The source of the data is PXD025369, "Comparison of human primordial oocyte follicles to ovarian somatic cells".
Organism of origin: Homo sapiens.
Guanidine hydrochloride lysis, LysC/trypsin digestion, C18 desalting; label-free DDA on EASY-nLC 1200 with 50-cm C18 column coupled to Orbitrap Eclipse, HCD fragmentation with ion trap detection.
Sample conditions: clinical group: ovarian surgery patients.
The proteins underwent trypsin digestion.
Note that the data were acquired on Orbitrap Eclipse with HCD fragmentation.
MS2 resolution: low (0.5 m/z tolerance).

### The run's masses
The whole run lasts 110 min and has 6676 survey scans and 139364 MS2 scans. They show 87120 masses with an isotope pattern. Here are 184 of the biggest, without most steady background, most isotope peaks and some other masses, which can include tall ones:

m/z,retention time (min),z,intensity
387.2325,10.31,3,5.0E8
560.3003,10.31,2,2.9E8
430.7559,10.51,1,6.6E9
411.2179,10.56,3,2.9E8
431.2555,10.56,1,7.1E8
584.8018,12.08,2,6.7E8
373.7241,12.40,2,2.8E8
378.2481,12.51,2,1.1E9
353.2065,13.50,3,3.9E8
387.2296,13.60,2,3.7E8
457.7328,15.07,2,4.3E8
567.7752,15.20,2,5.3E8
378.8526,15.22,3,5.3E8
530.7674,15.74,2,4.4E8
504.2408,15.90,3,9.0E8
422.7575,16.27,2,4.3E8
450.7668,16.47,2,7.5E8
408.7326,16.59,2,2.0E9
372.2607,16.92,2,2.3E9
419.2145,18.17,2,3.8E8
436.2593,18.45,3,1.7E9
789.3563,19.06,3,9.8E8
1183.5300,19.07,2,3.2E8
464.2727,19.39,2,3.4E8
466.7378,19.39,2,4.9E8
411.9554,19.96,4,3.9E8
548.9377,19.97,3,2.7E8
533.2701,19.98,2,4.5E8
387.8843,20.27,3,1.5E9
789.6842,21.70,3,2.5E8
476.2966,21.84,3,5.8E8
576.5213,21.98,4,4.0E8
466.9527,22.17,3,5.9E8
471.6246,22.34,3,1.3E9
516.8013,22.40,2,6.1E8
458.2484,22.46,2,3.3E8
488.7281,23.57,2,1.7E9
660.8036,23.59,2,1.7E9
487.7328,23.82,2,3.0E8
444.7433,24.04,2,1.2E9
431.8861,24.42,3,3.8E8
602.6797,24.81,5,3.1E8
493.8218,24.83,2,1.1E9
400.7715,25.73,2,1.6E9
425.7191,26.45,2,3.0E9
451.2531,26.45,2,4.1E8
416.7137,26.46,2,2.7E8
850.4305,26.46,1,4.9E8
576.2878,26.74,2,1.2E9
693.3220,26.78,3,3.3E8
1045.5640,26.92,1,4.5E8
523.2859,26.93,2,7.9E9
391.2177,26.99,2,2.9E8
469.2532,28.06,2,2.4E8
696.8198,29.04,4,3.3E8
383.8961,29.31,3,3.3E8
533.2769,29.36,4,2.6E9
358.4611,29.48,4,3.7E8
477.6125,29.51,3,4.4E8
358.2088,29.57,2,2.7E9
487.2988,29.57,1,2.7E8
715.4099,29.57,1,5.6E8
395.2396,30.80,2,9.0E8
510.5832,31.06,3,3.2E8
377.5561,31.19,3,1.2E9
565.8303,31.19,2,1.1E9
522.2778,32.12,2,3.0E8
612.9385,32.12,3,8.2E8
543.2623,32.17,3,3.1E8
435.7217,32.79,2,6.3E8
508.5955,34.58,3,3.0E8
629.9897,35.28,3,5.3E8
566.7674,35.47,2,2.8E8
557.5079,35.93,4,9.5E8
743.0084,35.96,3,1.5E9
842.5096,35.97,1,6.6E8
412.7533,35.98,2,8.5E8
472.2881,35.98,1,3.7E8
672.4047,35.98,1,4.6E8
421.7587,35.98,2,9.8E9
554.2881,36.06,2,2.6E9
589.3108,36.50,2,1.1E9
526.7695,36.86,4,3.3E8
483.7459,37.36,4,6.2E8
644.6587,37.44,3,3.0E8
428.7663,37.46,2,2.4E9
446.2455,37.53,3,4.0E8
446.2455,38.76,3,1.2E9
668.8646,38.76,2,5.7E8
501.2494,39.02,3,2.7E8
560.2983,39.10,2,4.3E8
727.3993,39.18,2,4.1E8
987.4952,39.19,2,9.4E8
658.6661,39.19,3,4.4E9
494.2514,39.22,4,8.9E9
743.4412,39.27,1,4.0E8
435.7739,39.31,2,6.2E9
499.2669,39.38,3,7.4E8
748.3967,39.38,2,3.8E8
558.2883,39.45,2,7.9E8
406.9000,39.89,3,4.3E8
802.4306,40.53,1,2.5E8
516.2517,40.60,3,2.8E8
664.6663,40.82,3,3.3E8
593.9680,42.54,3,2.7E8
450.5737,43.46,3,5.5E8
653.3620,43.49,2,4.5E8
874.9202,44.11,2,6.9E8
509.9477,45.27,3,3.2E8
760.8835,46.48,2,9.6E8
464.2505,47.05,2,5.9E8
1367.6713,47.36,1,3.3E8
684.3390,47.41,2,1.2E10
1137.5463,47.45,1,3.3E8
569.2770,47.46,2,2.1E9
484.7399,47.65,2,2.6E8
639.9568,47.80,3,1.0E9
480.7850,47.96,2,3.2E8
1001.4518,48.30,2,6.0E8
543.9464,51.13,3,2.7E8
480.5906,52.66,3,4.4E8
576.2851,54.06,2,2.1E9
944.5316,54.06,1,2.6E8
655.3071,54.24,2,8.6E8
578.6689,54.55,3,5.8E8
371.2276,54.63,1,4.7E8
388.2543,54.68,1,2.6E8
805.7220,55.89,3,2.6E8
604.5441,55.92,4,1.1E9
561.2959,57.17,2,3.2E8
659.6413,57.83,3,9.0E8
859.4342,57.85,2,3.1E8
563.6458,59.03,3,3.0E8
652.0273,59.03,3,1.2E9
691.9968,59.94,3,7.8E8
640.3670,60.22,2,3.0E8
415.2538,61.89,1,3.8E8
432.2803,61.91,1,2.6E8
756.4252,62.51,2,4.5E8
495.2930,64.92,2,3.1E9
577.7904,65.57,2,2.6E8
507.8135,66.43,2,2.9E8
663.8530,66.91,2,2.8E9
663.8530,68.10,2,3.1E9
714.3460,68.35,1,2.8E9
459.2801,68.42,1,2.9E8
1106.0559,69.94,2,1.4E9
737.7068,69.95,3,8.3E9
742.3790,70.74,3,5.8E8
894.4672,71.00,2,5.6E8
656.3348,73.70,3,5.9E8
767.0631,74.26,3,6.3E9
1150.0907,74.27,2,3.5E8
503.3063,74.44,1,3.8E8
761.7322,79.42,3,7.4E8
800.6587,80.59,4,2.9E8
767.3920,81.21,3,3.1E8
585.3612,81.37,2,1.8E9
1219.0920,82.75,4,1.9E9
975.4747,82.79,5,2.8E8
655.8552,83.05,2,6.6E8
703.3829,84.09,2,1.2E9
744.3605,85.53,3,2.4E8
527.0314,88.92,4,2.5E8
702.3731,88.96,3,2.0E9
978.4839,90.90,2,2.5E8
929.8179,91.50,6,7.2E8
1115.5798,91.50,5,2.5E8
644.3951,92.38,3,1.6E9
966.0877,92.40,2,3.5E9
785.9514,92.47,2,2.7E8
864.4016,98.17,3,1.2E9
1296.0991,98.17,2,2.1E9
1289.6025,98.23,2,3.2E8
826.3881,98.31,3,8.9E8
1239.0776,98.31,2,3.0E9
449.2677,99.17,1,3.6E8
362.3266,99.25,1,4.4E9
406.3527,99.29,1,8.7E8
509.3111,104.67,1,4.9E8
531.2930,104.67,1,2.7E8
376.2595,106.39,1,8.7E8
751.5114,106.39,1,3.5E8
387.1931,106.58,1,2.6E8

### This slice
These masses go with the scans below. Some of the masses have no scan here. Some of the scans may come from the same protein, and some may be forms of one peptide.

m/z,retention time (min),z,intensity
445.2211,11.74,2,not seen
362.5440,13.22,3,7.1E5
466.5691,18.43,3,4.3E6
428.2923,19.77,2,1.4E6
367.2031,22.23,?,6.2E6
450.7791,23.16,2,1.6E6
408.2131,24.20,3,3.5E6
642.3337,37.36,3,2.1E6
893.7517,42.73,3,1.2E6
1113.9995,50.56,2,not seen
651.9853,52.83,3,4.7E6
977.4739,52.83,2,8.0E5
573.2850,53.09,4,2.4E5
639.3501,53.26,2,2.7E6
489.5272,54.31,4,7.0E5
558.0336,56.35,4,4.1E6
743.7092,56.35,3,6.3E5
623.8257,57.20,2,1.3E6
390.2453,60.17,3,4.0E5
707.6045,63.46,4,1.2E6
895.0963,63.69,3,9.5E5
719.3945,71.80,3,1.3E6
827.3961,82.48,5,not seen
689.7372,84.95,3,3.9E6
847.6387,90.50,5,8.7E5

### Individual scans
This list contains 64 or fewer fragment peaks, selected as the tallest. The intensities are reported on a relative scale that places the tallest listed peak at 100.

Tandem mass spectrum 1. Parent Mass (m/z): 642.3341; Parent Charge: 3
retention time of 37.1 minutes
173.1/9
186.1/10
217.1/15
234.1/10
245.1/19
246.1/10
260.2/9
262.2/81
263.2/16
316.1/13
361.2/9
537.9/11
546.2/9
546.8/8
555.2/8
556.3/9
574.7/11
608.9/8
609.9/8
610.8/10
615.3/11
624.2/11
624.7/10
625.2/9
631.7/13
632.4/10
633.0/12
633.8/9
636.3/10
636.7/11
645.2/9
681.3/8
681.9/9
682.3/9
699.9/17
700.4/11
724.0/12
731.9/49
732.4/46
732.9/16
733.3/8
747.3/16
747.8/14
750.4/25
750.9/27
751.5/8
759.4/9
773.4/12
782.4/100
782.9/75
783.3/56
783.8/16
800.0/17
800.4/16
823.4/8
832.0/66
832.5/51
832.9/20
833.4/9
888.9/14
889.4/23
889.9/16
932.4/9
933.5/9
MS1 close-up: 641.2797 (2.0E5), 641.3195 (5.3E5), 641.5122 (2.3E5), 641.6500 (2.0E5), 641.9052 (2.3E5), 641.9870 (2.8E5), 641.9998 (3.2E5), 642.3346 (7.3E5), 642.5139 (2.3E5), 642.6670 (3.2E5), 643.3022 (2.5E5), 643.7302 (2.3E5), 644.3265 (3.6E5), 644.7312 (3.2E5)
Assigned peaks:
* 234.1 = a2
* 245.1 = b2-NH3
* 260.2 = y2
* 262.2 = b2
* 361.2 = b3
* 546.2 = b5-NH3
* 615.3 = y5
* 636.3 = prec-H2O+++
* 681.3 = y11++
* 731.9 = y12++
* 759.4 = b7-H2O or b13-H2O++
* 782.4 = y13++
* 832.0 = y14++
* 888.9 = y15++
Peptide: FNVTTVDM[Oxidation]TRKPEELK via the M+1 peak
Match confidence: 95%

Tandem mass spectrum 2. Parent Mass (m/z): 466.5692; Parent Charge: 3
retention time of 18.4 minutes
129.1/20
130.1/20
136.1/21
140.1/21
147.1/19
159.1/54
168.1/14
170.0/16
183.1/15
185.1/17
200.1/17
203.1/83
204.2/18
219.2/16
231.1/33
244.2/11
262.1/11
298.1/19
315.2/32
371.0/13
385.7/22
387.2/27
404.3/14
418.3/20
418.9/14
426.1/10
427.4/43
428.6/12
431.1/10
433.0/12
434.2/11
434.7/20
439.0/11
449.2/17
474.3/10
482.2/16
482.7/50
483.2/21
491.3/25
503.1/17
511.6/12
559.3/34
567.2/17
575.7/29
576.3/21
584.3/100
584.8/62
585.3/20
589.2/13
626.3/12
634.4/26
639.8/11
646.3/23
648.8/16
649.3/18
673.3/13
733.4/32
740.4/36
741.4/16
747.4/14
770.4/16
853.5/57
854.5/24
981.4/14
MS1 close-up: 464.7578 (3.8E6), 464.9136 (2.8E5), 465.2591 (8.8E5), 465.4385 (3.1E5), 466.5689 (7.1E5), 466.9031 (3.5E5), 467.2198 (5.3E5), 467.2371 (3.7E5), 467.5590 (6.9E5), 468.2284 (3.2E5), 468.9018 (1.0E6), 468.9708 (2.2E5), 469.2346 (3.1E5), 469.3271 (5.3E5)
Assigned peaks:
* 129.1 = y1-H2O
* 147.1 = y1
* 159.1 = imm W
* 203.1 = a2
* 231.1 = b2
* 244.2 = y2-H2O
* 262.1 = y2
* 371.0 = y6++
* 418.3 = y3
* 427.4 = y7++
* 584.3 = y9++
* 626.3 = y5 or b10++
* 649.3 = y10++
* 740.4 = y6
* 741.4 = y6 iso1
* 853.5 = y7
* 854.5 = y7 iso1
* 981.4 = y8
Peptide: TEWQLNAHRDK
Match confidence: 99%

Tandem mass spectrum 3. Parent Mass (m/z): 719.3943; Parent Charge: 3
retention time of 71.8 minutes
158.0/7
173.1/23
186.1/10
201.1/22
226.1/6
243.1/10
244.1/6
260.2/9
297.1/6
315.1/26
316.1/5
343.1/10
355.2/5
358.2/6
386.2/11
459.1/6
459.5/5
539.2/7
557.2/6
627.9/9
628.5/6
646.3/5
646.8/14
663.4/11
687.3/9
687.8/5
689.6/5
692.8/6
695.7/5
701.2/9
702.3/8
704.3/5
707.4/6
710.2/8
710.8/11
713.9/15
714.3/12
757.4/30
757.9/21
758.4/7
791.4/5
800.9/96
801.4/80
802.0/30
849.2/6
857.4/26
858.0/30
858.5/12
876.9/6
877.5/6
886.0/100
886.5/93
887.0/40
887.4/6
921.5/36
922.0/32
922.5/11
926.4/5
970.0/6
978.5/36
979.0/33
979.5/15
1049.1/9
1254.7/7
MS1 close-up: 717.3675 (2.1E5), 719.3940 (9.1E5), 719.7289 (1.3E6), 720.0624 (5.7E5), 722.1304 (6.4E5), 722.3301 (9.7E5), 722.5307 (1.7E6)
Assigned peaks:
* 173.1 = a2
* 201.1 = b2
* 243.1 = y2-NH3
* 260.2 = y2
* 297.1 = b3-H2O
* 315.1 = b3
* 358.2 = a4
* 386.2 = b4
* 539.2 = b6-NH3
* 627.9 = y11++
* 663.4 = y12++
* 714.3 = y13++
* 757.4 = y14++
* 800.9 = y15++
* 858.0 = y16++
* 886.0 = y17++
* 921.5 = y18++
* 978.5 = y19++
* 1254.7 = y11
Peptide: AENAGLSSTAGLLREQVAQLK
Match confidence: 99%

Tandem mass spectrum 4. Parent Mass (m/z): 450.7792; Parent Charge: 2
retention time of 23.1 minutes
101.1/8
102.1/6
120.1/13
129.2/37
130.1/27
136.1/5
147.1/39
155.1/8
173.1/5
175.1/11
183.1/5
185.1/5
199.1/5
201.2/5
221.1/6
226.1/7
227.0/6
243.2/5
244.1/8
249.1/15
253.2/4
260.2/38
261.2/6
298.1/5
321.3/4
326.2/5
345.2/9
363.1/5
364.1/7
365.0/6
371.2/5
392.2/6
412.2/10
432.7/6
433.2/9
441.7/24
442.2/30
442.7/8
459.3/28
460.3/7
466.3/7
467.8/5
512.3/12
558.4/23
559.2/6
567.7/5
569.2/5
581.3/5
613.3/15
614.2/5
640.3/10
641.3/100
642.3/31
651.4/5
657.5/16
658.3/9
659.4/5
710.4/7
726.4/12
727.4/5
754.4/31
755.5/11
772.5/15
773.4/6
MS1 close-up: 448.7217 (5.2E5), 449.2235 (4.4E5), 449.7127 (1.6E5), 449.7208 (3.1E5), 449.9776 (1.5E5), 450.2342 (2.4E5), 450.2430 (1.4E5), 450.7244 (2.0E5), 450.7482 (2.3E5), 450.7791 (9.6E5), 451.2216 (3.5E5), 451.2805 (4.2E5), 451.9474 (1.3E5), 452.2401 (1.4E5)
Assigned peaks:
* 129.2 = y1-H2O
* 147.1 = y1
* 226.1 = y2-H2O
* 244.1 = y2
* 441.7 = prec-H2O++
* 459.3 = y4
* 460.3 = y4 iso1
* 640.3 = b6-NH3
* 657.5 = b6
* 658.3 = b6 iso1
* 726.4 = a7
* 754.4 = b7
* 755.5 = b7 iso1
Peptide: LKAEKSPK
Match confidence: 50%
Not ruled out: LAQEKALK (prob. 5%)
The evidence is split between these peptides.

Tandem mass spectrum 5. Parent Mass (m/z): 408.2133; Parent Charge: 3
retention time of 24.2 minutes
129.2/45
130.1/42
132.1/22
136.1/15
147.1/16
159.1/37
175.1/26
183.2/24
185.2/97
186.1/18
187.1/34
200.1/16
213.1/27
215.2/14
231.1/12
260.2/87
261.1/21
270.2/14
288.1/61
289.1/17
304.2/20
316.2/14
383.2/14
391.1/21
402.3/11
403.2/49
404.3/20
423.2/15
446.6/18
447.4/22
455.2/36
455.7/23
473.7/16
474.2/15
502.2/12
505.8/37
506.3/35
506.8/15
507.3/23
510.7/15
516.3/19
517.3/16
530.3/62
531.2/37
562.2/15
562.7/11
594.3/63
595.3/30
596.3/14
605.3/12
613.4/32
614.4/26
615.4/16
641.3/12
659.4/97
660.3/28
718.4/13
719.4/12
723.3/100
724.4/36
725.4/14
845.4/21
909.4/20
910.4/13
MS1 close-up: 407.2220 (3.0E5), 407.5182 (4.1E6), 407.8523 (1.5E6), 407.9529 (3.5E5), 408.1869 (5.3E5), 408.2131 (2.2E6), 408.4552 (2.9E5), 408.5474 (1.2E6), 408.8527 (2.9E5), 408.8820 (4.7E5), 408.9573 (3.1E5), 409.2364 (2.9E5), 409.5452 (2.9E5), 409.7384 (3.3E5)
Assigned peaks:
* 129.2 = y1-H2O
* 147.1 = y1
* 159.1 = imm W
* 185.2 = a2
* 213.1 = b2
* 402.3 = prec-H2O+++
* 455.2 = y7++
* 505.8 = y8++
* 562.2 = y9++
* 594.3 = y5
* 595.3 = y5 iso1
* 723.3 = y6
* 724.4 = y6 iso1
* 909.4 = y7
* 910.4 = y7 iso1
Peptide: VLTWESGM[Oxidation]RK
Match confidence: 99%

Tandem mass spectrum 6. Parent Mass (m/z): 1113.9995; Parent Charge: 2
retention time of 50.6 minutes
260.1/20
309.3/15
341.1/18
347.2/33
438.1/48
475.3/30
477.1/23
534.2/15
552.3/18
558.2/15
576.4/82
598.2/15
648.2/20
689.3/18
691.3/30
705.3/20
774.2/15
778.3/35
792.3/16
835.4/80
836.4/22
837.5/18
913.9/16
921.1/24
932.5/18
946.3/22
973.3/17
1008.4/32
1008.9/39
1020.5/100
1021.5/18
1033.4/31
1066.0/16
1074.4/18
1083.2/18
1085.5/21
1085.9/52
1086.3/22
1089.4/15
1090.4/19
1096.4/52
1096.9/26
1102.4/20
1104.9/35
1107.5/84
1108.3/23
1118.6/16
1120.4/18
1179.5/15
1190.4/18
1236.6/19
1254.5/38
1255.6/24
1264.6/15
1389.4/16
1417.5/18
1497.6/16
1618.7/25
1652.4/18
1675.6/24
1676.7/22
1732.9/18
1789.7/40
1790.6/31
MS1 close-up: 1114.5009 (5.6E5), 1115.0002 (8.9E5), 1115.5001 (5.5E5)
Assigned peaks:
* 260.1 = y2
* 347.2 = y3
* 438.1 = b5
* 475.3 = y5
* 477.1 = b6-H2O
* 534.2 = b7-H2O
* 552.3 = b7
* 558.2 = y6-H2O
* 576.4 = y6
* 648.2 = b9-H2O
* 691.3 = y7
* 705.3 = b10-H2O
* 778.3 = y8
* 792.3 = b11-H2O
* 835.4 = y9
* 836.4 = y9 iso1
* 946.3 = y10-NH3
* 973.3 = b12
* 1008.9 = y22++
* 1020.5 = y11
* 1021.5 = y11 iso1
* 1085.9 = y24++
* 1089.4 = y12-H2O
* 1090.4 = y12-NH3
* 1102.4 = b13-H2O
* 1104.9 = prec-H2O++
* 1107.5 = y12
* 1108.3 = y12 iso1
* 1120.4 = b13
* 1179.5 = a14
* 1236.6 = y13-H2O
* 1254.5 = y13
* 1255.6 = y13 iso1
* 1264.6 = b15
* 1417.5 = y14
* 1618.7 = y17
* 1675.6 = y18
* 1676.7 = y18 iso1
* 1732.9 = y19
* 1789.7 = y20
* 1790.6 = y20 iso1
Peptide: GPGPEGGGGGSYFSGQGSDTGASLK
Match confidence: 99%

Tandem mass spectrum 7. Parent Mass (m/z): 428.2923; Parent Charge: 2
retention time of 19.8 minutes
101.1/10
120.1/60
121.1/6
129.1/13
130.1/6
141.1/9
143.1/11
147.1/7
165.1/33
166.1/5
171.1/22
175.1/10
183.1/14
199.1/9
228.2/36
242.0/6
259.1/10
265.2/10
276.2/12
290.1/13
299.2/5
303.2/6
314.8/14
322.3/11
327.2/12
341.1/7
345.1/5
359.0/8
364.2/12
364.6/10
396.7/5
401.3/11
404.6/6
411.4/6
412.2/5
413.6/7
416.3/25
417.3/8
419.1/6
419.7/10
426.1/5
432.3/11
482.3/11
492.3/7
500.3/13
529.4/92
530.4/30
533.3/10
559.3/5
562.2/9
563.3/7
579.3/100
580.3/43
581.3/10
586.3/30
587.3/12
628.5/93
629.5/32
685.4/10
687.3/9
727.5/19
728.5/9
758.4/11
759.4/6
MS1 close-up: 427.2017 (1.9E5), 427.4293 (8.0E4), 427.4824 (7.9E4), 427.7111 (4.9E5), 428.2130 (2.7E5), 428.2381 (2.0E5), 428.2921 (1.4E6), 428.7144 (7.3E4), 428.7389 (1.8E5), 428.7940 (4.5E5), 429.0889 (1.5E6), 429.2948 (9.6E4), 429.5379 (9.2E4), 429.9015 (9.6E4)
Assigned peaks:
* 101.1 = a2
* 129.1 = b2
* 147.1 = y1
* 228.2 = b3
* 299.2 = a4
* 303.2 = y2
* 314.8 = y5++
* 327.2 = b4
* 416.3 = y3
* 417.3 = y3 iso1
* 529.4 = y4
* 530.4 = y4 iso1
* 628.5 = y5
* 629.5 = y5 iso1
* 727.5 = y6
* 728.5 = y6 iso1
Peptide: GAVVILRK
Match confidence: 90%

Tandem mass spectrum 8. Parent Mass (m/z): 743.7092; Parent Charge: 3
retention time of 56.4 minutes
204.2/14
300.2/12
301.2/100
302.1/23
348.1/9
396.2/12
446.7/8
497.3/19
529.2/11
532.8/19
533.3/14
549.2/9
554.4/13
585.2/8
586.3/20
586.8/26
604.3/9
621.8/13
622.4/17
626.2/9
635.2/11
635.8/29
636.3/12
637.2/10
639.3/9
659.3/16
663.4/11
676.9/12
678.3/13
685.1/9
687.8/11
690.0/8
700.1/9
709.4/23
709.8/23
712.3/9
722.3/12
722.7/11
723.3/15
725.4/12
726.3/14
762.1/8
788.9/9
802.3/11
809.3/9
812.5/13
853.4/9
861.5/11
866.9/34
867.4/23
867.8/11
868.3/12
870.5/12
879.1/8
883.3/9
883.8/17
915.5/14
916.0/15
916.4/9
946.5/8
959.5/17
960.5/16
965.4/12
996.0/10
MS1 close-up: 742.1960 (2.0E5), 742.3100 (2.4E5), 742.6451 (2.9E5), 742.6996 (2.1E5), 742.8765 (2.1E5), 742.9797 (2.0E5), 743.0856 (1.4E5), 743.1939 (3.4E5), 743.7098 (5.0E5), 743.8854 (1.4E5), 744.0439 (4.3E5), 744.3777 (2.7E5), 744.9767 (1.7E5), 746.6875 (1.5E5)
Assigned peaks:
* 204.2 = y2
* 301.2 = y3
* 497.3 = y5
* 585.2 = b5
* 586.3 = b10++
* 626.2 = y6
* 635.8 = b11++
* 709.4 = b12++
* 722.3 = b6
* 802.3 = b13++
* 809.3 = b7
* 812.5 = y7
* 866.9 = b14++
* 915.5 = b15++
* 959.5 = y8
Peptide: LRDVTHSTM[Oxidation]NVFWEPVPGK
Match confidence: 99%

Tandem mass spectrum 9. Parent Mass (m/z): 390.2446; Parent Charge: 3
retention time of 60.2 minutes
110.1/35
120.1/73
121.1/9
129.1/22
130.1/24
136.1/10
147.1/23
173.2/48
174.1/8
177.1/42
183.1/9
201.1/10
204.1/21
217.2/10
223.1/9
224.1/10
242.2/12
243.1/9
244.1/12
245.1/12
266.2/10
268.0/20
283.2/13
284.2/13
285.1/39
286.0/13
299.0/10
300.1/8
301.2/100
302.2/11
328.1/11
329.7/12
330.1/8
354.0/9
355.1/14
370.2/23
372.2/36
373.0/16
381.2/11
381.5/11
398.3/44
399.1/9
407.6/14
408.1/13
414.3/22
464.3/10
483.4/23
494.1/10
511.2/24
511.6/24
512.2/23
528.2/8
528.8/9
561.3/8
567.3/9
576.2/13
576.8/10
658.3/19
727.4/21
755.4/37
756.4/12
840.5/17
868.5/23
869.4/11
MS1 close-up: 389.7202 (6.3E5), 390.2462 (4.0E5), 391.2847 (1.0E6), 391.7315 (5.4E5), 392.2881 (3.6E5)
Assigned peaks:
* 120.1 = imm F
* 129.1 = y1-H2O
* 130.1 = y1-NH3
* 147.1 = y1
* 204.1 = y2
* 283.2 = y3-H2O
* 285.1 = b2
* 301.2 = y3
* 329.7 = y6++
* 381.2 = b3-NH3
* 398.3 = b3
* 399.1 = b3 iso1
* 414.3 = y4
* 483.4 = b8++
* 561.3 = y5
* 658.3 = y6
* 755.4 = b6
* 756.4 = b6 iso1
* 868.5 = b7
* 869.4 = b7 iso1
Peptide: QRIIPFLPGK
Match confidence: 98%

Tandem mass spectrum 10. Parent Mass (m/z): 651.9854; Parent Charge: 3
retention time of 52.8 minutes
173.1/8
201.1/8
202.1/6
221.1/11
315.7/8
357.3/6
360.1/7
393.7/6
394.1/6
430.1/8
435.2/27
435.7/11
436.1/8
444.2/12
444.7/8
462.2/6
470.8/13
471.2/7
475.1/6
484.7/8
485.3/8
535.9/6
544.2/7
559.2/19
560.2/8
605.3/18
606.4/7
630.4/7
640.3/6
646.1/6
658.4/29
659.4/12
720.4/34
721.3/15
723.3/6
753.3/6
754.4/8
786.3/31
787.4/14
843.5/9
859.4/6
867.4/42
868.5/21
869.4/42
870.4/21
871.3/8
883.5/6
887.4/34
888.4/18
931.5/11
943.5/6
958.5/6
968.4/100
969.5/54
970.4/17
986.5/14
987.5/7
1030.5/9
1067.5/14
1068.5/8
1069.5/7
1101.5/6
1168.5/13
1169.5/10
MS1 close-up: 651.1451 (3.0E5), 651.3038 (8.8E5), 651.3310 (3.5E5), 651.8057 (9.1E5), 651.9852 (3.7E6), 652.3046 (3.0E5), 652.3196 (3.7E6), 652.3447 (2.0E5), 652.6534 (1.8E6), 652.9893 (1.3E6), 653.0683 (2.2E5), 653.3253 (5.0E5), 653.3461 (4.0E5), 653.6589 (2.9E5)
Assigned peaks:
* 357.3 = y3-H2O
* 393.7 = b7++
* 430.1 = b4
* 435.2 = b8-H2O++
* 444.2 = b8++
* 544.2 = b10++
* 559.2 = b5
* 560.2 = b5 iso1
* 605.3 = y5
* 606.4 = y5 iso1
* 658.4 = b6
* 659.4 = b6 iso1
* 720.4 = y6
* 721.3 = y6 iso1
* 786.3 = b7
* 787.4 = b7 iso1
* 867.4 = y7
* 868.5 = y7 iso1
* 869.4 = y15++
* 887.4 = b8
* 888.4 = b8 iso1
* 968.4 = y8
* 969.5 = y8 iso1
* 986.5 = b9
* 987.5 = b9 iso1
* 1067.5 = y9
* 1068.5 = y9 iso1
* 1168.5 = y10
* 1169.5 = y10 iso1
Peptide: DTRGEVQTVTFDTEEVK
Match confidence: 99%

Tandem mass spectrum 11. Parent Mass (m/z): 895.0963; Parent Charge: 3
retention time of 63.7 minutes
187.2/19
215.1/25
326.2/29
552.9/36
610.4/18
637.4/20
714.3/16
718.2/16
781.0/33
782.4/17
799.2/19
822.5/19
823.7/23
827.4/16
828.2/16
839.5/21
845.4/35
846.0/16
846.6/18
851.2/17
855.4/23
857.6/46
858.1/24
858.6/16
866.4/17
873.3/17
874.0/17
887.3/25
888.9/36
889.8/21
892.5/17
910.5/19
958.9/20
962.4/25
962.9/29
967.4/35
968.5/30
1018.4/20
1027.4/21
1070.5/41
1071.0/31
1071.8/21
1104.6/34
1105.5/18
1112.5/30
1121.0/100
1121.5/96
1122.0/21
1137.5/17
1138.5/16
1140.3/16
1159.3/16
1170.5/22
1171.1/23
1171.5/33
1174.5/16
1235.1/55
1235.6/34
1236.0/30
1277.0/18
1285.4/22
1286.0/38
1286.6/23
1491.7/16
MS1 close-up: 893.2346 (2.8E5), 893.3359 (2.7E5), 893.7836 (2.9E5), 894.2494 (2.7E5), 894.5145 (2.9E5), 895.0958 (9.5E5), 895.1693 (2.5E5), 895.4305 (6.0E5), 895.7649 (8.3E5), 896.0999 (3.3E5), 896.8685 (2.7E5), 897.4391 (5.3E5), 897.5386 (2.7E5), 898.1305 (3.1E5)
Assigned peaks:
* 187.2 = a2
* 215.1 = b2
* 326.2 = b3-H2O
* 552.9 = y10++
* 610.4 = y11++
* 637.4 = y5
* 714.3 = y19+++
* 781.0 = y21+++
* 782.4 = y14++
* 822.5 = y7-NH3
* 839.5 = y7
* 857.6 = y23+++
* 887.3 = b16++
* 892.5 = y8-H2O
* 910.5 = y8
* 962.9 = y17++
* 967.4 = y9
* 1027.4 = y18++
* 1070.5 = y19++
* 1104.6 = y10
* 1105.5 = y10 iso1
* 1121.0 = y20++
* 1170.5 = y21++
* 1235.1 = y22++
* 1286.0 = y23++
Peptide: ITEVTSEGFRGTWDHGASDVSLYR
Match confidence: 99%

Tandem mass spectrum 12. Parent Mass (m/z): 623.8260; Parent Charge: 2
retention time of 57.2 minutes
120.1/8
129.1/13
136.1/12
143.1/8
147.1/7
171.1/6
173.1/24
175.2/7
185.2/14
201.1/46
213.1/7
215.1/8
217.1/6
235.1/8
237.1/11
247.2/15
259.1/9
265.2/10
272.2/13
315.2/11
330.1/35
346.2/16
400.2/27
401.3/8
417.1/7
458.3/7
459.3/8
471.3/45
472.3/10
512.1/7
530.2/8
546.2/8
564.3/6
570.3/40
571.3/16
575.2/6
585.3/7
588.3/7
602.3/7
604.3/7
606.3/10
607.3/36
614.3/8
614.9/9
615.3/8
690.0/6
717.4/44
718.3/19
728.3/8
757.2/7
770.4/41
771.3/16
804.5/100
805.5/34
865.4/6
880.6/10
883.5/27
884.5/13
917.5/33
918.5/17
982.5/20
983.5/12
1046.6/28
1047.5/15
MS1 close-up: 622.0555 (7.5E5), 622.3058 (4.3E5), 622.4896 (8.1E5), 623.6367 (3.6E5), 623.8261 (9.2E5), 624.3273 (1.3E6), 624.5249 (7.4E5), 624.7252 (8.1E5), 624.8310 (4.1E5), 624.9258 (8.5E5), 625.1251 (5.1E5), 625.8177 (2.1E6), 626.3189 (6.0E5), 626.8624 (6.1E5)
Assigned peaks:
* 120.1 = imm F
* 173.1 = a2
* 175.2 = y1
* 201.1 = b2
* 272.2 = y2
* 330.1 = b3
* 400.2 = y4
* 401.3 = y4 iso1
* 459.3 = y9++
* 471.3 = y5
* 472.3 = y5 iso1
* 530.2 = b5
* 570.3 = y6
* 571.3 = y6 iso1
* 588.3 = y11++
* 614.9 = prec-H2O++
* 717.4 = y7
* 718.3 = y7 iso1
* 804.5 = y8
* 805.5 = y8 iso1
* 917.5 = y9
* 918.5 = y9 iso1
* 1046.6 = y10
* 1047.5 = y10 iso1
Peptide: AEELSFVAGAPR
Match confidence: 99%

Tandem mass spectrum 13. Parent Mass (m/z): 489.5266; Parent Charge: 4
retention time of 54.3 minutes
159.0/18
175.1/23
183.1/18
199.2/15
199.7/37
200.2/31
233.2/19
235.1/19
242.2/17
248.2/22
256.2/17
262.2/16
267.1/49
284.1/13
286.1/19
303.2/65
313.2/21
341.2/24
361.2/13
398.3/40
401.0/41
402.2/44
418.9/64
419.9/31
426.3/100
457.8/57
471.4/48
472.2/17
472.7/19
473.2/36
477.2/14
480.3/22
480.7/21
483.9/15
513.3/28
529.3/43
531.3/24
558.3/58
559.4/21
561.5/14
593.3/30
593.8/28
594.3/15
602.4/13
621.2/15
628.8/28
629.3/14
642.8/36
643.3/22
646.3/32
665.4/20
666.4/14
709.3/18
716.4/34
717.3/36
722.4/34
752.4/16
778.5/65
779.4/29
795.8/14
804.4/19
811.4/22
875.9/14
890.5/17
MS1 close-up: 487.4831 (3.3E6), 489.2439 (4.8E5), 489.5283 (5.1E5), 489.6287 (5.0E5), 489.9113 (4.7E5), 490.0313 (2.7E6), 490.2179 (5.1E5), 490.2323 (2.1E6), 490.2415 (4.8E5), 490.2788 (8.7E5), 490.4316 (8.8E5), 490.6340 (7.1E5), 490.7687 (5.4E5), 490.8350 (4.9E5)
Assigned peaks:
* 175.1 = y1
* 242.2 = b3
* 256.2 = y2-H2O
* 341.2 = b4
* 398.3 = b5
* 477.2 = b6-H2O
* 621.2 = b14++
* 722.4 = b9
* 890.5 = b19++ or b11-H2O
Peptide: VAAVGPVGAGEPVHLPQTVR via the M+1 peak
Match confidence: 45%

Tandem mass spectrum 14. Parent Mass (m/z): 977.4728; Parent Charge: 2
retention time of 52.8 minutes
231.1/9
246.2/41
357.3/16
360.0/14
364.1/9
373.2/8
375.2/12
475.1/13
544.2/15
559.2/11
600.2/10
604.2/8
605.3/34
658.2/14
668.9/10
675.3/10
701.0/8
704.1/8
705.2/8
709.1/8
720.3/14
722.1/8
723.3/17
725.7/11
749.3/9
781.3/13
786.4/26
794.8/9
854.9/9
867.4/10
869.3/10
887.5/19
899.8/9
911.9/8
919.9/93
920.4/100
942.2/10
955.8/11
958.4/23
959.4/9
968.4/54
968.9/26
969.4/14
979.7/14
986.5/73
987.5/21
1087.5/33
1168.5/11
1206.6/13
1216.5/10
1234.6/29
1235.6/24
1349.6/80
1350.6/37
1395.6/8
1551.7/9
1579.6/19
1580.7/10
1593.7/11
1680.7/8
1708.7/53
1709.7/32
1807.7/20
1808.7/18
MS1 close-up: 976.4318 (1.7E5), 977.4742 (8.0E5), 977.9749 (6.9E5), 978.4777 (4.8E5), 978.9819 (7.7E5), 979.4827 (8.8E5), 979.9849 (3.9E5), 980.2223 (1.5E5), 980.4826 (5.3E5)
Same neutral mass as scan 10, in a different charge state and at about the same time. Shared peaks include scan 10's b7, b8, b9, b10++, y5, y6, y7 and y10.
Assigned peaks:
* 246.2 = y2
* 357.3 = y3-H2O
* 373.2 = b3
* 375.2 = y3
* 544.2 = b10++
* 559.2 = b5
* 605.3 = y5
* 658.2 = b6
* 675.3 = b12++
* 720.3 = y6
* 786.4 = b7
* 854.9 = b15++
* 867.4 = y7
* 869.3 = b8-H2O or y15++
* 887.5 = b8
* 920.4 = y16++
* 986.5 = b9
* 987.5 = b9 iso1
* 1087.5 = b10
* 1168.5 = y10
* 1206.6 = a11
* 1216.5 = b11-H2O
* 1234.6 = b11
* 1235.6 = b11 iso1
* 1349.6 = b12
* 1350.6 = b12 iso1
* 1395.6 = y12
* 1551.7 = a14
* 1579.6 = b14
* 1580.7 = b14 iso1
* 1708.7 = b15
* 1709.7 = b15 iso1
* 1807.7 = b16
* 1808.7 = b16 iso1
Peptide: DTRGEVQTVTFDTEEVK
Match confidence: 99%

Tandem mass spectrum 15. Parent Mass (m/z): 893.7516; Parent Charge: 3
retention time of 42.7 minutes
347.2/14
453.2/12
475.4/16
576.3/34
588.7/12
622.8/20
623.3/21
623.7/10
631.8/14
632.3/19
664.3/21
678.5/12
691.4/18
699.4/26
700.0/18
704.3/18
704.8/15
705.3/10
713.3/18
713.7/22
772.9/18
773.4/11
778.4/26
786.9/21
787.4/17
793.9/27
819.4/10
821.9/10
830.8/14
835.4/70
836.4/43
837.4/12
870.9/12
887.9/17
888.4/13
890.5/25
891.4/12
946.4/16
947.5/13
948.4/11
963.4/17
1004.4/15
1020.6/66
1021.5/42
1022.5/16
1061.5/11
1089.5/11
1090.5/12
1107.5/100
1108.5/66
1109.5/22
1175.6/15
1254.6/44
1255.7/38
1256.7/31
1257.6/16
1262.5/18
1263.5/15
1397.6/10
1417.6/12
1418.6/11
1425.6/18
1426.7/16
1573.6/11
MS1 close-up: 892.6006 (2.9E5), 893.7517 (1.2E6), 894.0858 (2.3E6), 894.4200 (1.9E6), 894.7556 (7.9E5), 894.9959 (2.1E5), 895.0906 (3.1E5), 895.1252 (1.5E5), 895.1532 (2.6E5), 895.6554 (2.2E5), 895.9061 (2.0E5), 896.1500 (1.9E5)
Against scan 6, this peptide measures about 452.25 Da heavier. Recurring here: scan 6's y6, y7, y8, y9, y11, y12, y13 and y14. Moved by the same mass: that scan's b5 to 890.5 (b10 here), b7 to 1004.4 (b12 here), b12 to 1425.6 (b17 here).
Assigned peaks:
* 347.2 = y3
* 453.2 = b5
* 475.4 = y5
* 576.3 = y6
* 588.7 = b15++
* 622.8 = b16-H2O++
* 632.3 = b16++
* 664.3 = b8
* 691.4 = y7
* 704.3 = b17-H2O++
* 713.3 = b17++
* 778.4 = y8
* 786.9 = b18++
* 835.4 = y9
* 836.4 = y9 iso1
* 887.9 = prec-H2O+++
* 890.5 = b10
* 891.4 = b10 iso1
* 963.4 = y10
* 1004.4 = b12
* 1020.6 = y11
* 1021.5 = y11 iso1
* 1061.5 = b13
* 1089.5 = y12-H2O
* 1090.5 = y12-NH3 or a14
* 1107.5 = y12
* 1108.5 = y12 iso1
* 1175.6 = b15
* 1254.6 = y13
* 1255.7 = y13 iso1
* 1262.5 = b16
* 1263.5 = b16 iso1
* 1417.6 = y14
* 1418.6 = y14 iso1
* 1425.6 = b17
* 1426.7 = b17 iso1
Peptide: APGARGPGPEGGGGGSYFSGQGSDTGASLK
Match confidence: 99%

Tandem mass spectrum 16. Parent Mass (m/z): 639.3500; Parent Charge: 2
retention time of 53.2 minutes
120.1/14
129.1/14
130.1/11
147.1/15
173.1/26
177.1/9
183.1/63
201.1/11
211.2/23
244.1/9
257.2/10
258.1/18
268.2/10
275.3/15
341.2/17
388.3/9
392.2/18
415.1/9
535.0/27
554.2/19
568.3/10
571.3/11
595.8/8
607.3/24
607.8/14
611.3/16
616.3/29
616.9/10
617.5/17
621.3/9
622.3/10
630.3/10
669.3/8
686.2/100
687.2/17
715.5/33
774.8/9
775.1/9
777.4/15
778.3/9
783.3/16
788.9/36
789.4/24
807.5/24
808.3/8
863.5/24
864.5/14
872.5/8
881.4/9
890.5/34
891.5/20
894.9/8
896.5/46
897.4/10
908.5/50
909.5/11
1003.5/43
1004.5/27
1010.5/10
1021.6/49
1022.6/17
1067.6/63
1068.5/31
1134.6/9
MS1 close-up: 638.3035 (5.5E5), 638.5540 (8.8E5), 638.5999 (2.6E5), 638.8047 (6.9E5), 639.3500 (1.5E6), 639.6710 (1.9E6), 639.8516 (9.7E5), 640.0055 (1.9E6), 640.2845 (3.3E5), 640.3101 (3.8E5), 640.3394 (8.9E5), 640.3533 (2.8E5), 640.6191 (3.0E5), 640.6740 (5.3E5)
Assigned peaks:
* 120.1 = imm F
* 129.1 = y1-H2O
* 147.1 = y1
* 183.1 = a2
* 211.2 = b2
* 257.2 = y2-H2O
* 258.1 = y2-NH3
* 268.2 = b3
* 275.3 = y2
* 388.3 = y3
* 415.1 = b4
* 630.3 = b7
* 777.4 = b8
* 778.3 = b8 iso1
* 789.4 = y7-NH3
* 863.5 = y8
* 864.5 = y8 iso1
* 872.5 = b9-H2O
* 890.5 = b9
* 891.5 = b9 iso1
* 1003.5 = b10
* 1004.5 = b10 iso1
* 1010.5 = y9
* 1067.6 = y10
* 1068.5 = y10 iso1
Peptide: PIGM[Oxidation]GGTFIIQK
Match confidence: 99%

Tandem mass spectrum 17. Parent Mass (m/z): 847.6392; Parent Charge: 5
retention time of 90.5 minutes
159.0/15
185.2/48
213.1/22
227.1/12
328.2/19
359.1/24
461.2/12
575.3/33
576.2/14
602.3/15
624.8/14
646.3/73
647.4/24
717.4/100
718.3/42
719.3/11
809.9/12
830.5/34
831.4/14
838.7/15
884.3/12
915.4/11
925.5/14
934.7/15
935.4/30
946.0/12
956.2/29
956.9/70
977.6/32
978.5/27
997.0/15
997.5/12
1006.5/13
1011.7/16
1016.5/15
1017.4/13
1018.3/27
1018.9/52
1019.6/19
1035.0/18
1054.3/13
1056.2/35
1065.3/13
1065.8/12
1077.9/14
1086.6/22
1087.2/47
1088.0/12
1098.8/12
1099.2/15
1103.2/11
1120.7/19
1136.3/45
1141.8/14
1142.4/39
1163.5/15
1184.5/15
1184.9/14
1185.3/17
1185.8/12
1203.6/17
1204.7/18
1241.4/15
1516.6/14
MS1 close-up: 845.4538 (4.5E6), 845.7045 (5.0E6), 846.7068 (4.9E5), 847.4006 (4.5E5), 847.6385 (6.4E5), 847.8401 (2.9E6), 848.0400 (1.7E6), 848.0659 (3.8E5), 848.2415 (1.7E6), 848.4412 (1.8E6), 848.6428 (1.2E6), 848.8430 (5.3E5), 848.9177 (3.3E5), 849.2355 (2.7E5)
Assigned peaks:
* 159.0 = imm W
* 185.2 = a2
* 213.1 = b2
* 328.2 = b3
* 359.1 = y7++
* 461.2 = y4
* 575.3 = y5
* 576.2 = y5 iso1
* 602.3 = y11++
* 646.3 = y6
* 647.4 = y6 iso1
* 717.4 = y7
* 718.3 = y7 iso1
* 830.5 = y8
* 831.4 = y8 iso1
* 977.6 = y9
* 1018.3 = y26+++
* 1056.2 = y27+++
* 1086.6 = y19++
* 1098.8 = y28+++
* 1141.8 = y29+++
* 1184.5 = y30+++
* 1203.6 = y11
* 1516.6 = b25++
Peptide: VLDWGLQEQLWPHM[Oxidation]EALRPRPSVYIPEFIAANQSAR
Match confidence: 90%

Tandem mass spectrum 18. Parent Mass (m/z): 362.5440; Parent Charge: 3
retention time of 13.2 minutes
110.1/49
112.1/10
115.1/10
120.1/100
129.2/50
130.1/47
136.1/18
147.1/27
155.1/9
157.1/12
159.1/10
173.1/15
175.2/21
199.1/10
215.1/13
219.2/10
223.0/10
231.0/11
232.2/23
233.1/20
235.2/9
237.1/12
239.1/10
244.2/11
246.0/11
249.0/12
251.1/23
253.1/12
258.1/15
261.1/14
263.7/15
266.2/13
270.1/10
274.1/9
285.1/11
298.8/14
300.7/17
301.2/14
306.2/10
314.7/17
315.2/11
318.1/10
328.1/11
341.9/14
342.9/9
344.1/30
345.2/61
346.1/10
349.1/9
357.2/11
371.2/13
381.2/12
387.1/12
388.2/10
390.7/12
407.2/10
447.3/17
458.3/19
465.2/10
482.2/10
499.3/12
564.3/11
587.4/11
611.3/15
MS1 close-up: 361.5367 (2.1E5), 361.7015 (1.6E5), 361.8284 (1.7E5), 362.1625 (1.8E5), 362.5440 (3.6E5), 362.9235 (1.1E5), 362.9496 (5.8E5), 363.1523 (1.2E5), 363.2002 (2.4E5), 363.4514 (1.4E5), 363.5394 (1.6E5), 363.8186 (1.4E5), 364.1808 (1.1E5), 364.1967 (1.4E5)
Assigned peaks:
* 129.2 = a1
* 157.1 = y1-H2O or b2++
* 175.2 = y1
* 232.2 = y2
* 314.7 = b5++
* 345.2 = y3
* 371.2 = b6++
* 458.3 = y4
* 499.3 = b4
* 587.4 = y5
Peptide: RRGEELIGR
Match confidence: 99%

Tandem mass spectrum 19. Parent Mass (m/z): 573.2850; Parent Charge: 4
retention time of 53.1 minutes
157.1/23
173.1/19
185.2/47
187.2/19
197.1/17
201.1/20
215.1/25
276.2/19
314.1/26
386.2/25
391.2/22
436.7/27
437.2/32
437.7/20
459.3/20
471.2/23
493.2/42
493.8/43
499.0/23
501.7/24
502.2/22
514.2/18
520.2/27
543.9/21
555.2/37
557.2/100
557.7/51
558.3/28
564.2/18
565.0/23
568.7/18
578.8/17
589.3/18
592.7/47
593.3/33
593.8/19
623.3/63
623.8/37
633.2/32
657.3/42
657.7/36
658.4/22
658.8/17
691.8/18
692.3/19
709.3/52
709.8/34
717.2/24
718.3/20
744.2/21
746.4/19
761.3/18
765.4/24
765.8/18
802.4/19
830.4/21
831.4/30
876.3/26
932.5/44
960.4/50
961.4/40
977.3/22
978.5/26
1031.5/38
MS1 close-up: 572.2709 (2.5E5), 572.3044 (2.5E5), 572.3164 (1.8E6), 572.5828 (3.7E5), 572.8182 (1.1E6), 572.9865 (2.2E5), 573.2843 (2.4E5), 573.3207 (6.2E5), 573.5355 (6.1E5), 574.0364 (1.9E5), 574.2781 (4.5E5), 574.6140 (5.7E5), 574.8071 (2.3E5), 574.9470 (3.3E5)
Assigned peaks:
* 157.1 = b2++
* 276.2 = y2
* 386.2 = b6++
* 391.2 = y3
* 436.7 = b7++
* 493.2 = b8++
* 502.2 = y4-H2O
* 520.2 = y4
* 555.2 = b4
* 557.2 = b9++
* 589.3 = y10++
* 592.7 = b10++
* 633.2 = y5
* 657.3 = b11++
* 709.8 = y12++
* 744.2 = y6-NH3
* 761.3 = y6
* 765.4 = b13++
* 876.3 = y7
* 977.3 = y8
Peptide: RRELTDTLQAETDQLEDEK
Match confidence: 99%

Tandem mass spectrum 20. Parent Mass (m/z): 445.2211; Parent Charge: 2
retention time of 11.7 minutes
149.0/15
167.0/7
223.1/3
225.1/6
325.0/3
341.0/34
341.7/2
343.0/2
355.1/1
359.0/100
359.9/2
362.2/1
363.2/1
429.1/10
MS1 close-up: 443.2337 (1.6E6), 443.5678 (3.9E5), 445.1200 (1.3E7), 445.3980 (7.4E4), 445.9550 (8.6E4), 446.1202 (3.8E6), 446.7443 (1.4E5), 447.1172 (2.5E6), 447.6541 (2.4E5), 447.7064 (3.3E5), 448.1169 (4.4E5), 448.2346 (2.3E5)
Assigned peaks: -
Peptide: none found

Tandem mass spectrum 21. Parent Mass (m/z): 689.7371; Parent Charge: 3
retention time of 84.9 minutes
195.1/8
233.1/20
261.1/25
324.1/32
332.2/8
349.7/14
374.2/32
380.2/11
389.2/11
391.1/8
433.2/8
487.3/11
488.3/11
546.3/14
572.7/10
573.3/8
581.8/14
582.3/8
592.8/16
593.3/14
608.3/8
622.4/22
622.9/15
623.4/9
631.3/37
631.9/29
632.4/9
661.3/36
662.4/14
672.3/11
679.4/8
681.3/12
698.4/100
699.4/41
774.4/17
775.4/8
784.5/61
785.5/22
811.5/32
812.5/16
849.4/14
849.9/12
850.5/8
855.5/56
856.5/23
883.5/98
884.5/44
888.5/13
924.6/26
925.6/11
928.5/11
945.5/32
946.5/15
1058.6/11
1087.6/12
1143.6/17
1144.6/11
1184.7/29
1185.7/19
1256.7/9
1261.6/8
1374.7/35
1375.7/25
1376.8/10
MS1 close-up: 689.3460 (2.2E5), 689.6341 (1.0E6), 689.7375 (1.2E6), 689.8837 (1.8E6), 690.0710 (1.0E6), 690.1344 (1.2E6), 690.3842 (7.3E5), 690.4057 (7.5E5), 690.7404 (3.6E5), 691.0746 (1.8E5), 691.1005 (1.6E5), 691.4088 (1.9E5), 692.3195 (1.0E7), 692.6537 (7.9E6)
Assigned peaks:
* 195.1 = y3++
* 349.7 = y6++
* 389.2 = y3
* 433.2 = b9-H2O++
* 488.3 = y4
* 572.7 = b11++
* 592.8 = y10++
* 698.4 = y6
* 699.4 = y6 iso1
* 784.5 = b8
* 785.5 = b8 iso1
* 811.5 = y7
* 812.5 = y7 iso1
* 849.4 = y16++
* 883.5 = b9
* 884.5 = b9 iso1
* 924.6 = y8
* 925.6 = y8 iso1
* 1087.6 = y9
* 1143.6 = b11
* 1144.6 = b11 iso1
* 1184.7 = y10
* 1185.7 = y10 iso1
* 1256.7 = b12
Peptide: TRIAEVGGVPYLLPLVNQK
Match confidence: 99%

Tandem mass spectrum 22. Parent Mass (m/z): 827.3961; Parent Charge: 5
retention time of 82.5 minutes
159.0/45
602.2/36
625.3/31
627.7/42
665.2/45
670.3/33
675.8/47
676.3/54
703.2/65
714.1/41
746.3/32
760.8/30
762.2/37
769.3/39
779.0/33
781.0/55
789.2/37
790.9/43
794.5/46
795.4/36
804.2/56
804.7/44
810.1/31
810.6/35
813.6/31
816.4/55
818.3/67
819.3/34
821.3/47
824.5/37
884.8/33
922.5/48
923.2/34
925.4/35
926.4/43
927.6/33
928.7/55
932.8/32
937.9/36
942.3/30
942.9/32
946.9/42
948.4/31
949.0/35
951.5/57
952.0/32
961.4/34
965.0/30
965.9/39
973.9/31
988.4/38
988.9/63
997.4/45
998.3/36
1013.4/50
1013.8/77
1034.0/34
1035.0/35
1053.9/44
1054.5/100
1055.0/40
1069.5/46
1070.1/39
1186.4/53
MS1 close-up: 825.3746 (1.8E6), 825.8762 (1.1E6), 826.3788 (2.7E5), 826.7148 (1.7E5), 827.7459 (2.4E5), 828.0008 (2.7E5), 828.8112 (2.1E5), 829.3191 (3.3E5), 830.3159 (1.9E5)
Assigned peaks:
* 159.0 = imm W
* 625.3 = y5
* 821.3 = b7
* 925.4 = y8
* 997.4 = b17++
* 1013.8 = y17++
* 1053.9 = b18++
* 1070.1 = y18++ or b27+++
Peptide: NPDLHEDNVTEQTHHIIIPSYAAWFDYNSVHAIER via the M+1 peak
Match confidence: 40%
Not ruled out: NPDLHEDN[Deamidated]VTEQTHHIIIPSYAAWFDYNSVHAIER (prob. 25%); NPDLHEDNVTEQ[Deamidated]THHIIIPSYAAWFDYNSVHAIER (prob. 15%); N[Deamidated]PDLHEDNVTEQTHHIIIPSYAAWFDYNSVHAIER (prob. 5%)

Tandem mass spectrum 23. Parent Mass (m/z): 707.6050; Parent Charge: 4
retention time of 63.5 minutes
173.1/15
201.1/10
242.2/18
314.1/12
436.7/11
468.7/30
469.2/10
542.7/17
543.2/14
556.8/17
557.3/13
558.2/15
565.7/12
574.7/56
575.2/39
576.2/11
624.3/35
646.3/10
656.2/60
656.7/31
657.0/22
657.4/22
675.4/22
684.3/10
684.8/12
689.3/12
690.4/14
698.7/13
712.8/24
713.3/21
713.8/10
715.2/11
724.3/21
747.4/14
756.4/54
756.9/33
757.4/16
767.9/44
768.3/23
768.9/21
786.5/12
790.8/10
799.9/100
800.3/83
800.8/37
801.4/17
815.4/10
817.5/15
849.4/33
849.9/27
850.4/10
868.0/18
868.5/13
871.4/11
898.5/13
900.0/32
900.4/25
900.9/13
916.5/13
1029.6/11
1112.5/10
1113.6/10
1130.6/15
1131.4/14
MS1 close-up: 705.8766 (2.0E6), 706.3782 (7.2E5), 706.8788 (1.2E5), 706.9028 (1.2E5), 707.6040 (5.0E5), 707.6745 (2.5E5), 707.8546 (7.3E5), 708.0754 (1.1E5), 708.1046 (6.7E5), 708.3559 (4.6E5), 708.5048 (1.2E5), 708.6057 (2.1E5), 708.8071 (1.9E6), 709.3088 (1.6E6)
Assigned peaks:
* 242.2 = b2
* 574.7 = y11++
* 656.2 = y12++
* 675.4 = y6-H2O
* 712.8 = y13++
* 756.4 = y14++
* 799.9 = y15++
* 815.4 = b7
* 849.4 = y16++
* 898.5 = b8-H2O
* 900.0 = y17++
* 916.5 = b8
* 1029.6 = b9
* 1113.6 = b10-NH3
* 1130.6 = b10
Peptide: LKPDTPYTITVSSLYPDGEGGRM[Oxidation]TGR
Match confidence: 90%

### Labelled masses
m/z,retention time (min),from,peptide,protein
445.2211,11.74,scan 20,unassigned,-
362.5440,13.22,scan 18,RRGEELIGR,MACF1
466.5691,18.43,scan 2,TEWQLNAHRDK,COL12A1
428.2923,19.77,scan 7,GAVVILRK,ITGA7
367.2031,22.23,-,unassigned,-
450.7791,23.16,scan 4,LKAEKSPK (uncertain),-
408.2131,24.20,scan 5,VLTWESGM[Oxidation]RK,COL12A1
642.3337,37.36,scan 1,FNVTTVDM[Oxidation]TRKPEELK via the M+1 peak,CLIC2
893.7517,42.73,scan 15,APGARGPGPEGGGGGSYFSGQGSDTGASLK,JUNB
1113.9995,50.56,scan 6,GPGPEGGGGGSYFSGQGSDTGASLK,JUNB
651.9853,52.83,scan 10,DTRGEVQTVTFDTEEVK,COL12A1
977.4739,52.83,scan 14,DTRGEVQTVTFDTEEVK,COL12A1
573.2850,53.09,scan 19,RRELTDTLQAETDQLEDEK,FOS
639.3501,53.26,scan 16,PIGM[Oxidation]GGTFIIQK,C11orf54
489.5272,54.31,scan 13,VAAVGPVGAGEPVHLPQTVR via the M+1 peak (only a guess),"OBSCN (or a close relative), if the peptide is right"
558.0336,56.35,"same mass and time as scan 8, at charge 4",LRDVTHSTM[Oxidation]NVFWEPVPGK,COL12A1
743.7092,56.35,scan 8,LRDVTHSTM[Oxidation]NVFWEPVPGK,COL12A1
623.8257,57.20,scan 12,AEELSFVAGAPR,ITGA7
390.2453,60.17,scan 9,QRIIPFLPGK,SH3PXD2B (or a close relative)
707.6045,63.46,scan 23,LKPDTPYTITVSSLYPDGEGGRM[Oxidation]TGR,COL12A1
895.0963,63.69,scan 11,ITEVTSEGFRGTWDHGASDVSLYR,COL12A1
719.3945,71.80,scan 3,AENAGLSSTAGLLREQVAQLK,JUNB
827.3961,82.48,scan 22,NPDLHEDNVTEQTHHIIIPSYAAWFDYNSVHAIER via the M+1 peak (modification uncertain),SMARCC2
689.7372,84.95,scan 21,TRIAEVGGVPYLLPLVNQK,C11orf54
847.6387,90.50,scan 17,VLDWGLQEQLWPHM[Oxidation]EALRPRPSVYIPEFIAANQSAR,ISYNA1

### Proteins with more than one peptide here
- Scans 2, 5, 8, 10, 11, 14 and 23: 6 peptides of Collagen alpha-1(XII) chain (COL12A1, Q99715). These scans cover residues 1249-1259, 1574-1592, 1663-1686, 1813-1838, 2414-2423 and 2625-2641 of its 3063 residues.
- Scans 3, 6 and 15: 3 peptides of Transcription factor JunB (JUNB, P17275). These scans cover residues 52-81 and 305-325 of its 347 residues.
- Scans 7 and 12: 2 peptides of Integrin alpha-7 (ITGA7, Q13683). These scans cover residues 320-331 and 336-343 of its 1181 residues.
- Scans 16 and 21: 2 peptides of Ester hydrolase C11orf54 (C11orf54, Q9H0W9). These scans cover residues 57-75 and 200-211 of its 315 residues.